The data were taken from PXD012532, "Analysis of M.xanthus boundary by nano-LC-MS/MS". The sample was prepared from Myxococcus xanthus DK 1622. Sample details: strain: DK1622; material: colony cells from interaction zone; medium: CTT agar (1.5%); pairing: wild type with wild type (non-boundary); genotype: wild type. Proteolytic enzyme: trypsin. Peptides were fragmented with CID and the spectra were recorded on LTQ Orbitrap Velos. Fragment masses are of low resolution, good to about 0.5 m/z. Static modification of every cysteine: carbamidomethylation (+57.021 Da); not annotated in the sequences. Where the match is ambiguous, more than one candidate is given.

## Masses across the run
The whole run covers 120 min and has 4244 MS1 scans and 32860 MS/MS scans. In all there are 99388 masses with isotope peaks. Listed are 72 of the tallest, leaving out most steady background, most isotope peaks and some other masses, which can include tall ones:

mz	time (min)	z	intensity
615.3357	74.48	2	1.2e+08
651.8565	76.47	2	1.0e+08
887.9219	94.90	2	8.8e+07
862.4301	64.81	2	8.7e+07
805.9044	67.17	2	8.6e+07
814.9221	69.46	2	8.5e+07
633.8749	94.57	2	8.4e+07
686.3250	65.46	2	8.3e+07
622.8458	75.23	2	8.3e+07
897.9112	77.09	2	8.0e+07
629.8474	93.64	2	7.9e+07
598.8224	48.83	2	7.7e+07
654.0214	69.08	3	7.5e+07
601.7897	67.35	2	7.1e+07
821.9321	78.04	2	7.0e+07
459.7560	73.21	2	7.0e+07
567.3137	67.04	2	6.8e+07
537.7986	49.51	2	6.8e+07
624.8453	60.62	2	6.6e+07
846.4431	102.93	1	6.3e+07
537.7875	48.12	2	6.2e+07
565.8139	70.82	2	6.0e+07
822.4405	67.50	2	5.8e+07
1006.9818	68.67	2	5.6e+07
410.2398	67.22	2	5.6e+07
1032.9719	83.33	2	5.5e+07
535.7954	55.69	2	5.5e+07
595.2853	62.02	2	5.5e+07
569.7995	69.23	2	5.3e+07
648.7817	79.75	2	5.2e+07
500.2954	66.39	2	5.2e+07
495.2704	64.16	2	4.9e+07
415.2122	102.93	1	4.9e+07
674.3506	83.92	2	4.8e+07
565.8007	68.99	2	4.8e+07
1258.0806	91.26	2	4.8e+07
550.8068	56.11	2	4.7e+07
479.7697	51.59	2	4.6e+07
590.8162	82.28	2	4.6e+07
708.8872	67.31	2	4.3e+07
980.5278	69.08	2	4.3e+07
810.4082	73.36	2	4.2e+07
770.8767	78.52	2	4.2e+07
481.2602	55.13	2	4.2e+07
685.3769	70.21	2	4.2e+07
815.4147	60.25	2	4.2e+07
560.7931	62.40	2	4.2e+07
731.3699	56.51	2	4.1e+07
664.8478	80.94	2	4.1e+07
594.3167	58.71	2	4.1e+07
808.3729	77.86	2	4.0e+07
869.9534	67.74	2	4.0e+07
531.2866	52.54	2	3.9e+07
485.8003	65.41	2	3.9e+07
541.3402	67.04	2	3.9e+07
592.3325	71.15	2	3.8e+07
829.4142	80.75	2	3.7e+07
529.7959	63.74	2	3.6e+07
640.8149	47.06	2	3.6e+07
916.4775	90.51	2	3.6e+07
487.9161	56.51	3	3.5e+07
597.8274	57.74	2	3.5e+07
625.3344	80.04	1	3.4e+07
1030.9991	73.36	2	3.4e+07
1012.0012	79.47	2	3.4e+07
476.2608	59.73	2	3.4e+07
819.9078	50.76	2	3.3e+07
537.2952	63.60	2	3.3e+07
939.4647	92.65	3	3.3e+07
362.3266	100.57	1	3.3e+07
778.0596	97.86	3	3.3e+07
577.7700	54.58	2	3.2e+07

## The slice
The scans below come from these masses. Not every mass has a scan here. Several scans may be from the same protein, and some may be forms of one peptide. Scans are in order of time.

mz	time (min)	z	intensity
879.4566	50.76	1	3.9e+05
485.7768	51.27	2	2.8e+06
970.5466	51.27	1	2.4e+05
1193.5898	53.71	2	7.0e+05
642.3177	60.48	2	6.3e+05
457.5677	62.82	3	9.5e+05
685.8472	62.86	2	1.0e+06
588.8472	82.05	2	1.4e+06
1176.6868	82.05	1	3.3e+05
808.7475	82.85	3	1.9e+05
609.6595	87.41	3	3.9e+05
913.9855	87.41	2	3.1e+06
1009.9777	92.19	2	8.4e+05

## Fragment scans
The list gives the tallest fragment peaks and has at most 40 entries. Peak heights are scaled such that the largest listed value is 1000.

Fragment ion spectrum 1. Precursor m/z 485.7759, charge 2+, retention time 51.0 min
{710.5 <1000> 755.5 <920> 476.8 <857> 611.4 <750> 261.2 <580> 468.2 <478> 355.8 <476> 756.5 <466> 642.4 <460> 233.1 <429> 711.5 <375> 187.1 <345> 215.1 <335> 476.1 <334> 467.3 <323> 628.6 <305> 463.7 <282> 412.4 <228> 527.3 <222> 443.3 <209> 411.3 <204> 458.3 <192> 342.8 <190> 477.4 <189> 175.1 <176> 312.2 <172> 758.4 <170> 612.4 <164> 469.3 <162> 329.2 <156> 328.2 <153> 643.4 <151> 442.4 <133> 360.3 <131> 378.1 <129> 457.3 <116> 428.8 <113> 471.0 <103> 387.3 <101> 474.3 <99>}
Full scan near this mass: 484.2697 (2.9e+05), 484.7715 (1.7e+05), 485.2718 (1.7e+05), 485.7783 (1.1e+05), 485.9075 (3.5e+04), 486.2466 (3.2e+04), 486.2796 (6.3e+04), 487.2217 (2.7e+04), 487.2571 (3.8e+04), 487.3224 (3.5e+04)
First choice: FLVEAVHR (99%)
Protein: Uroporphyrinogen decarboxylase (hemE, Q1D1F0)
Annotated peaks:
{710.5 <1000>(y6) 755.5 <920>(?) 476.8 <857>(precursor-18^2) 611.4 <750>(y5) 261.2 <580>(b2) 468.2 <478>(?) 355.8 <476>(y6^2) 756.5 <466>(?) 642.4 <460>(?) 233.1 <429>(a2) 711.5 <375>(y6 M+1) 187.1 <345>(?) 215.1 <335>(?) 476.1 <334>(?) 467.3 <323>(?) 628.6 <305>(?) 463.7 <282>(?) 412.4 <228>(y7^2) 527.3 <222>(?) 443.3 <209>(?) 411.3 <204>(y3) 458.3 <192>(?) 342.8 <190>(?) 477.4 <189>(?) 175.1 <176>(y1) 312.2 <172>(y2) 758.4 <170>(?) 612.4 <164>(y5 M+1) 469.3 <162>(?) 329.2 <156>(?) 328.2 <153>(?) 643.4 <151>(?) 442.4 <133>(?) 360.3 <131>(b3) 378.1 <129>(?) 457.3 <116>(?) 428.8 <113>(?) 471.0 <103>(?) 387.3 <101>(?) 474.3 <99>(?)}

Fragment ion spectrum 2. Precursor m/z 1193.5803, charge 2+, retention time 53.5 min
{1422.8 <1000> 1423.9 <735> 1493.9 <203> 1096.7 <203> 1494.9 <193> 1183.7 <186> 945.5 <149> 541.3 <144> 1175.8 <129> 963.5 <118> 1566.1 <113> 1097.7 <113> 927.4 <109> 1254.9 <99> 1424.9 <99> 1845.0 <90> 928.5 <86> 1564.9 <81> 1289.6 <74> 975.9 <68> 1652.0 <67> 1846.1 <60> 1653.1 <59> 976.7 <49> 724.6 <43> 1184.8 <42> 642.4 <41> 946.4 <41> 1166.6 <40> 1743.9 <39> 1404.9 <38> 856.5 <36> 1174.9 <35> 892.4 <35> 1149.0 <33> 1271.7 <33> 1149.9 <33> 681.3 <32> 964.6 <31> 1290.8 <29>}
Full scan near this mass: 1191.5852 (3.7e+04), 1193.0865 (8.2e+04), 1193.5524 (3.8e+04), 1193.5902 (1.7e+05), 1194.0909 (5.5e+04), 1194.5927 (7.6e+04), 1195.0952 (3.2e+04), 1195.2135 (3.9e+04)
First choice: MDSTPTTSAAPAASPASQATPVAVR with an M+1 precursor (90%)
Protein: Iron-sulfur cluster assembly accessory protein (HNV28_07690, A0A7Y4MPT8)
Annotated peaks:
{1422.8 <1000>(y15) 1423.9 <735>(y15 M+1) 1493.9 <203>(y16) 1096.7 <203>(y11) 1494.9 <193>(y16 M+1) 1183.7 <186>(y12) 945.5 <149>(b10-18) 541.3 <144>(y5) 1175.8 <129>(?) 963.5 <118>(b10) 1566.1 <113>(?) 1097.7 <113>(y11 M+1) 927.4 <109>(y20^2) 1254.9 <99>(y13) 1424.9 <99>(?) 1845.0 <90>(b20) 928.5 <86>(?) 1564.9 <81>(y17) 1289.6 <74>(b14) 975.9 <68>(?) 1652.0 <67>(y18) 1846.1 <60>(b20 M+1) 1653.1 <59>(y18 M+1) 976.7 <49>(?) 724.6 <43>(?) 1184.8 <42>(y12 M+1) 642.4 <41>(y6) 946.4 <41>(?) 1166.6 <40>(y12-17) 1743.9 <39>(b19) 1404.9 <38>(y15-18) 856.5 <36>(?) 1174.9 <35>(?) 892.4 <35>(b9) 1149.0 <33>(?) 1271.7 <33>(b14-18) 1149.9 <33>(?) 681.3 <32>(?) 964.6 <31>(b10 M+1) 1290.8 <29>(b14 M+1)}

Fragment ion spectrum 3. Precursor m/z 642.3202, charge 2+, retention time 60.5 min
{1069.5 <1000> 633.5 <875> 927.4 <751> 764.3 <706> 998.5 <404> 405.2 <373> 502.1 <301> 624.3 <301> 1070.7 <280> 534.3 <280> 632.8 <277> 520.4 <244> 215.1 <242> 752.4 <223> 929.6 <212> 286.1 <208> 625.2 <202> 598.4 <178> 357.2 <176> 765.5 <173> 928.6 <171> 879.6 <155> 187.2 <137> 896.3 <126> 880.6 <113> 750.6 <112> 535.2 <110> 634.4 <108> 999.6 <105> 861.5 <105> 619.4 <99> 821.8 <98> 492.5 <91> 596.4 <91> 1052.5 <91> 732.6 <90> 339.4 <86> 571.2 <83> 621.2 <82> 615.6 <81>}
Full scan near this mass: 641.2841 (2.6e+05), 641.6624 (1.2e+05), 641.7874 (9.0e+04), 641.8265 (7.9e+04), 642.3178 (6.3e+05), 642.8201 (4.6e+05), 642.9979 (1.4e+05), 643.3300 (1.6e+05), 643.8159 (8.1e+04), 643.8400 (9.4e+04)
First choice: TLAAYMVEGGGSK (99%)
Protein: Uroporphyrinogen decarboxylase (hemE, Q1D1F0)
Annotated peaks:
{1069.5 <1000>(y11) 633.5 <875>(precursor-18^2) 927.4 <751>(y9) 764.3 <706>(y8) 998.5 <404>(y10) 405.2 <373>(y5) 502.1 <301>(b5-18) 624.3 <301>(?) 1070.7 <280>(y11 M+1) 534.3 <280>(y6) 632.8 <277>(?) 520.4 <244>(b5) 215.1 <242>(b2) 752.4 <223>(?) 929.6 <212>(?) 286.1 <208>(b3) 625.2 <202>(?) 598.4 <178>(?) 357.2 <176>(b4) 765.5 <173>(y8 M+1) 928.6 <171>(y9 M+1) 879.6 <155>(?) 187.2 <137>(a2) 896.3 <126>(?) 880.6 <113>(?) 750.6 <112>(?) 535.2 <110>(y6 M+1) 634.4 <108>(?) 999.6 <105>(y10 M+1) 861.5 <105>(b8-18) 619.4 <99>(?) 821.8 <98>(?) 492.5 <91>(?) 596.4 <91>(?) 1052.5 <91>(y11-17) 732.6 <90>(?) 339.4 <86>(?) 571.2 <83>(?) 621.2 <82>(?) 615.6 <81>(?)}

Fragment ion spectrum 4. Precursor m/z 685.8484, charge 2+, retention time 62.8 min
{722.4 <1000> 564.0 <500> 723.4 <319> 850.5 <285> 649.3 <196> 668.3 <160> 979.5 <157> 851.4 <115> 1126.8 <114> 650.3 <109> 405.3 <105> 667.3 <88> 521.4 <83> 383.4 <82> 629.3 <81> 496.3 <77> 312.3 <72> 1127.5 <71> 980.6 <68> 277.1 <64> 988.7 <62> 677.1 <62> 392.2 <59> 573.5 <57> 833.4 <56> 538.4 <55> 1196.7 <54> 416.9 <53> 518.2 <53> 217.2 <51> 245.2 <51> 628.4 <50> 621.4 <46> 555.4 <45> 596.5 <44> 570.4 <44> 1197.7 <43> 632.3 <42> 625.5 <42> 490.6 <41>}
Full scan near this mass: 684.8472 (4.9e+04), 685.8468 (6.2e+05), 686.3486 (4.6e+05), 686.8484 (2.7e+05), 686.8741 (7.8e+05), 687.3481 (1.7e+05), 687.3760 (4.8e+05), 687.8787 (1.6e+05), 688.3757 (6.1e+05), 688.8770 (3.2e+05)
First choice: LMFEQPELAHR (99%)
Protein: Uroporphyrinogen decarboxylase (hemE, Q1D1F0)
Annotated peaks:
{722.4 <1000>(y6) 564.0 <500>(y9^2) 723.4 <319>(y6 M+1) 850.5 <285>(y7) 649.3 <196>(b5) 668.3 <160>(?) 979.5 <157>(y8) 851.4 <115>(y7 M+1) 1126.8 <114>(y9) 650.3 <109>(b5 M+1) 405.3 <105>(?) 667.3 <88>(?) 521.4 <83>(b4) 383.4 <82>(y3) 629.3 <81>(y10^2) 496.3 <77>(y4) 312.3 <72>(y2) 1127.5 <71>(?) 980.6 <68>(y8 M+1) 277.1 <64>(?) 988.7 <62>(b8) 677.1 <62>(precursor-18^2) 392.2 <59>(b3) 573.5 <57>(?) 833.4 <56>(y7-17) 538.4 <55>(?) 1196.7 <54>(b10) 416.9 <53>(y7-18^2) 518.2 <53>(?) 217.2 <51>(a2) 245.2 <51>(b2) 628.4 <50>(?) 621.4 <46>(a5) 555.4 <45>(?) 596.5 <44>(?) 570.4 <44>(?) 1197.7 <43>(b10 M+1) 632.3 <42>(b5-17) 625.5 <42>(y5) 490.6 <41>(y8^2)}

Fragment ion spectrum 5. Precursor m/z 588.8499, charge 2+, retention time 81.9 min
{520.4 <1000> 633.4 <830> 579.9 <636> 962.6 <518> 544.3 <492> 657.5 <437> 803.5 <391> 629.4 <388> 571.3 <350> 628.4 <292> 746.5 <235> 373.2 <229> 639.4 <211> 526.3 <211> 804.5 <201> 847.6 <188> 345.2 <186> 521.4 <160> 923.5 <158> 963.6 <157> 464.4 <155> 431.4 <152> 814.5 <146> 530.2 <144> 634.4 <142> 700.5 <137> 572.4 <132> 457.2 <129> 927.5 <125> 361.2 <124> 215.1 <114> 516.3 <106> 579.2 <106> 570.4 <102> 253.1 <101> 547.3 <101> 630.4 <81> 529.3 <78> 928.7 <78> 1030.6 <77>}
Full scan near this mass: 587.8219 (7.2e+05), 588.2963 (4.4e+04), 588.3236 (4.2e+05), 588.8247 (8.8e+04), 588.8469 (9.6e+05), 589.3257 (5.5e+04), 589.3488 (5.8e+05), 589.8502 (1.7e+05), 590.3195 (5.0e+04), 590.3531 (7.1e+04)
First choice: LTDTLIPYLK (99%)
Protein: Uroporphyrinogen decarboxylase (hemE, Q1D1F0)
Annotated peaks:
{520.4 <1000>(y4) 633.4 <830>(y5) 579.9 <636>(precursor-18^2) 962.6 <518>(y8) 544.3 <492>(b5) 657.5 <437>(b6) 803.5 <391>(?) 629.4 <388>(?) 571.3 <350>(?) 628.4 <292>(?) 746.5 <235>(y6) 373.2 <229>(?) 639.4 <211>(b6-18) 526.3 <211>(b5-18) 804.5 <201>(?) 847.6 <188>(y7) 345.2 <186>(?) 521.4 <160>(y4 M+1) 923.5 <158>(?) 963.6 <157>(y8 M+1) 464.4 <155>(?) 431.4 <152>(b4) 814.5 <146>(?) 530.2 <144>(?) 634.4 <142>(y5 M+1) 700.5 <137>(?) 572.4 <132>(?) 457.2 <129>(?) 927.5 <125>(?) 361.2 <124>(?) 215.1 <114>(b2) 516.3 <106>(a5) 579.2 <106>(?) 570.4 <102>(?) 253.1 <101>(?) 547.3 <101>(?) 630.4 <81>(?) 529.3 <78>(?) 928.7 <78>(?) 1030.6 <77>(b9)}

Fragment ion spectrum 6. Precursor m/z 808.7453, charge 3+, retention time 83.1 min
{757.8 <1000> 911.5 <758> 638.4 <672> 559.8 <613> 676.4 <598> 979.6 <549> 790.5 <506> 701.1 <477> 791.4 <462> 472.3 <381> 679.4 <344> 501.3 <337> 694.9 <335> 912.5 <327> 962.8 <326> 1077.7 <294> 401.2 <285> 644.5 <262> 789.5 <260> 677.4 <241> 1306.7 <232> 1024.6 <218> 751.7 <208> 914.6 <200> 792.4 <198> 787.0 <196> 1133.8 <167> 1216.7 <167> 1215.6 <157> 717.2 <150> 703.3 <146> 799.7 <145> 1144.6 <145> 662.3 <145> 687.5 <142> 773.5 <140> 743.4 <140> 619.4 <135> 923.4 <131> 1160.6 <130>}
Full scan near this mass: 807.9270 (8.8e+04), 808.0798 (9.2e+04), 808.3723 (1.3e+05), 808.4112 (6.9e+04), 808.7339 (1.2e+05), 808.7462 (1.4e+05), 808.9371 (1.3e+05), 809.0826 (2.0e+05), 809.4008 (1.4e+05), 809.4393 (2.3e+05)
First choice: AGPEGHIFNLGHGILPPTDPDAAK (90%)
Protein: Uroporphyrinogen decarboxylase (hemE, Q1D1F0)
Annotated peaks:
{757.8 <1000>(b15^2) 911.5 <758>(y9) 638.4 <672>(?) 559.8 <613>(?) 676.4 <598>(?) 979.6 <549>(?) 790.5 <506>(?) 701.1 <477>(b14^2) 791.4 <462>(?) 472.3 <381>(?) 679.4 <344>(?) 501.3 <337>(y5) 694.9 <335>(y14^2) 912.5 <327>(y9 M+1) 962.8 <326>(b19^2) 1077.7 <294>(?) 401.2 <285>(?) 644.5 <262>(b13^2 or b7-18) 789.5 <260>(?) 677.4 <241>(?) 1306.7 <232>(?) 1024.6 <218>(y10) 751.7 <208>(y15^2) 914.6 <200>(?) 792.4 <198>(?) 787.0 <196>(?) 1133.8 <167>(?) 1216.7 <167>(?) 1215.6 <157>(?) 717.2 <150>(y7) 703.3 <146>(?) 799.7 <145>(y16-18^2) 1144.6 <145>(?) 662.3 <145>(b7) 687.5 <142>(?) 773.5 <140>(?) 743.4 <140>(?) 619.4 <135>(?) 923.4 <131>(b9) 1160.6 <130>(?)}

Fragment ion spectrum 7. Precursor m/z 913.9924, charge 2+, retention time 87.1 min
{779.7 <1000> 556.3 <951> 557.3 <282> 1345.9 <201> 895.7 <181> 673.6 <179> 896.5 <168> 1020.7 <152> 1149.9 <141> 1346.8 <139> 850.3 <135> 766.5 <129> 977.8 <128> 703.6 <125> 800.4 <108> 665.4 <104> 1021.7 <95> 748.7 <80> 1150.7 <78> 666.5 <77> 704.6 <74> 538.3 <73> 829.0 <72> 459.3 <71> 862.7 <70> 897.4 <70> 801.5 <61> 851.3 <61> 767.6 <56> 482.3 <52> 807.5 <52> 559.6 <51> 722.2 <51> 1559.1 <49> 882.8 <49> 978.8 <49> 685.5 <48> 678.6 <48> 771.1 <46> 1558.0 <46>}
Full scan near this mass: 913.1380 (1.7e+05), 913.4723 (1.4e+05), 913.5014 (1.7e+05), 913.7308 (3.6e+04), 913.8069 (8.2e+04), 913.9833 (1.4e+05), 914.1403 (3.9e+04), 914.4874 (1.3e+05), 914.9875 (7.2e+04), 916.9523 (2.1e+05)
First choice: LGVPDPVEGTGFVAEAIR (90%)
Protein: Uroporphyrinogen decarboxylase (hemE, Q1D1F0)
Annotated peaks:
{779.7 <1000>(y15^2) 556.3 <951>(?) 557.3 <282>(?) 1345.9 <201>(y13) 895.7 <181>(?) 673.6 <179>(y13^2) 896.5 <168>(?) 1020.7 <152>(y10) 1149.9 <141>(y11) 1346.8 <139>(y13 M+1) 850.3 <135>(?) 766.5 <129>(?) 977.8 <128>(?) 703.6 <125>(?) 800.4 <108>(?) 665.4 <104>(?) 1021.7 <95>(y10 M+1) 748.7 <80>(?) 1150.7 <78>(?) 666.5 <77>(?) 704.6 <74>(?) 538.3 <73>(?) 829.0 <72>(y16^2) 459.3 <71>(?) 862.7 <70>(y8) 897.4 <70>(?) 801.5 <61>(?) 851.3 <61>(?) 767.6 <56>(?) 482.3 <52>(?) 807.5 <52>(b8) 559.6 <51>(y5) 722.2 <51>(y14-18^2) 1559.1 <49>(y15 M+1) 882.8 <49>(?) 978.8 <49>(?) 685.5 <48>(?) 678.6 <48>(b7) 771.1 <46>(?) 1558.0 <46>(y15)}

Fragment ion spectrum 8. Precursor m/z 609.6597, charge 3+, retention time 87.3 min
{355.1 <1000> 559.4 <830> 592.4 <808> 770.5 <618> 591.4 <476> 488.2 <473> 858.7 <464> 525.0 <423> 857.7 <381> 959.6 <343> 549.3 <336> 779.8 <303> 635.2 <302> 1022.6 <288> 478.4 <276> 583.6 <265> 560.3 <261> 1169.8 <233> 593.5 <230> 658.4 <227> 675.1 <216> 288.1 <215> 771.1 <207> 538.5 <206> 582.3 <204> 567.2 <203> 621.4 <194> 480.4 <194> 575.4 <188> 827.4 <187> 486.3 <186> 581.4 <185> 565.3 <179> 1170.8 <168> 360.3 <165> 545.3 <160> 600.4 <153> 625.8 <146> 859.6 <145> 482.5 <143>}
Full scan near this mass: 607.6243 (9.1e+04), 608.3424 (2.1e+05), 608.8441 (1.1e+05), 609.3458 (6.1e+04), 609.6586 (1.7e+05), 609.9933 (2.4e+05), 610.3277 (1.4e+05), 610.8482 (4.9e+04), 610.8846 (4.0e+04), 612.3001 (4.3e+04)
First choice: LGVPDPVEGTGFVAEAIR (99%)
Protein: Uroporphyrinogen decarboxylase (hemE, Q1D1F0)
Annotated peaks:
{355.1 <1000>(?) 559.4 <830>(y5) 592.4 <808>(?) 770.5 <618>(b16^2) 591.4 <476>(?) 488.2 <473>(y4) 858.7 <464>(?) 525.0 <423>(?) 857.7 <381>(y17^2) 959.6 <343>(?) 549.3 <336>(?) 779.8 <303>(y15^2) 635.2 <302>(b13^2) 1022.6 <288>(b11) 478.4 <276>(?) 583.6 <265>(?) 560.3 <261>(y5 M+1) 1169.8 <233>(b12) 593.5 <230>(?) 658.4 <227>(y6) 675.1 <216>(?) 288.1 <215>(y2) 771.1 <207>(?) 538.5 <206>(?) 582.3 <204>(?) 567.2 <203>(?) 621.4 <194>(?) 480.4 <194>(?) 575.4 <188>(y11^2) 827.4 <187>(?) 486.3 <186>(?) 581.4 <185>(?) 565.3 <179>(?) 1170.8 <168>(b12 M+1) 360.3 <165>(?) 545.3 <160>(?) 600.4 <153>(?) 625.8 <146>(?) 859.6 <145>(?) 482.5 <143>(y9^2)}

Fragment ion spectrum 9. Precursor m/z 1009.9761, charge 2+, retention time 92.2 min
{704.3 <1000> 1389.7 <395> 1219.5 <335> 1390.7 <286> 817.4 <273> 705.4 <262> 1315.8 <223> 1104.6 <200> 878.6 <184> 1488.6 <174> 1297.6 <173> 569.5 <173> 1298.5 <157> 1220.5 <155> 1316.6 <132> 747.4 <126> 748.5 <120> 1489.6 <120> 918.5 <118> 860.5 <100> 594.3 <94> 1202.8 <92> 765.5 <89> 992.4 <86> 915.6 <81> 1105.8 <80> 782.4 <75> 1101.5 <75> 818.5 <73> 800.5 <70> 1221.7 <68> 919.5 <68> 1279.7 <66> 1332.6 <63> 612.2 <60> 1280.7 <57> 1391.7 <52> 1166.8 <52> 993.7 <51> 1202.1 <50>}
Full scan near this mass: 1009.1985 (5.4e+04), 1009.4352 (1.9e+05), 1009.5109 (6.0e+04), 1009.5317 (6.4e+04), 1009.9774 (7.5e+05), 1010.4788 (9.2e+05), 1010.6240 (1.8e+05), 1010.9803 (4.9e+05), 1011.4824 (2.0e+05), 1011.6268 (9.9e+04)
First choice: STGADVVGLDWTLPMDEGR (90%)
Protein: Uroporphyrinogen decarboxylase (hemE, Q1D1F0)
Annotated peaks:
{704.3 <1000>(y6) 1389.7 <395>(y12) 1219.5 <335>(y10) 1390.7 <286>(y12 M+1) 817.4 <273>(y7) 705.4 <262>(y6 M+1) 1315.8 <223>(b13) 1104.6 <200>(y9) 878.6 <184>(y16-18^2) 1488.6 <174>(y13) 1297.6 <173>(b13-18) 569.5 <173>(?) 1298.5 <157>(b13-18 M+1) 1220.5 <155>(y10 M+1) 1316.6 <132>(b13 M+1) 747.4 <126>(?) 748.5 <120>(?) 1489.6 <120>(y13 M+1) 918.5 <118>(y8) 860.5 <100>(?) 594.3 <94>(?) 1202.8 <92>(b12) 765.5 <89>(?) 992.4 <86>(?) 915.6 <81>(b10) 1105.8 <80>(y9 M+1) 782.4 <75>(b9-18) 1101.5 <75>(b11) 818.5 <73>(y7 M+1) 800.5 <70>(?) 1221.7 <68>(?) 919.5 <68>(y8 M+1) 1279.7 <66>(?) 1332.6 <63>(y11) 612.2 <60>(b7-18) 1280.7 <57>(?) 1391.7 <52>(?) 1166.8 <52>(?) 993.7 <51>(?) 1202.1 <50>(?)}

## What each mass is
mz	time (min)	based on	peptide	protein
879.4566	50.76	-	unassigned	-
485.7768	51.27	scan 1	FLVEAVHR	hemE
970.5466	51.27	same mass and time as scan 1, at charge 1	FLVEAVHR	hemE
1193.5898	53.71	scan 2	MDSTPTTSAAPAASPASQATPVAVR with an M+1 precursor	Iron-sulfur cluster assembly accessory protein (A0A7Y4MPT8)
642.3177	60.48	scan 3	TLAAYMVEGGGSK	hemE
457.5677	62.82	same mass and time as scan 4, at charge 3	LMFEQPELAHR	hemE
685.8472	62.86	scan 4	LMFEQPELAHR	hemE
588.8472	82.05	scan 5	LTDTLIPYLK	hemE
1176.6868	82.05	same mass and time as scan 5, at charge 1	LTDTLIPYLK	hemE
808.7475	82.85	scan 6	AGPEGHIFNLGHGILPPTDPDAAK	hemE
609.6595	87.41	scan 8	LGVPDPVEGTGFVAEAIR	hemE
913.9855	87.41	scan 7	LGVPDPVEGTGFVAEAIR	hemE
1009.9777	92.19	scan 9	STGADVVGLDWTLPMDEGR	hemE

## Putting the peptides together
- Scans 1, 3, 4, 5, 6, 7, 8 and 9: 7 peptides of Uroporphyrinogen decarboxylase (hemE, Q1D1F0). These scans cover residues 106-123, 144-156, 164-174, 179-188, 251-269 and 305-336 of its 348 residues.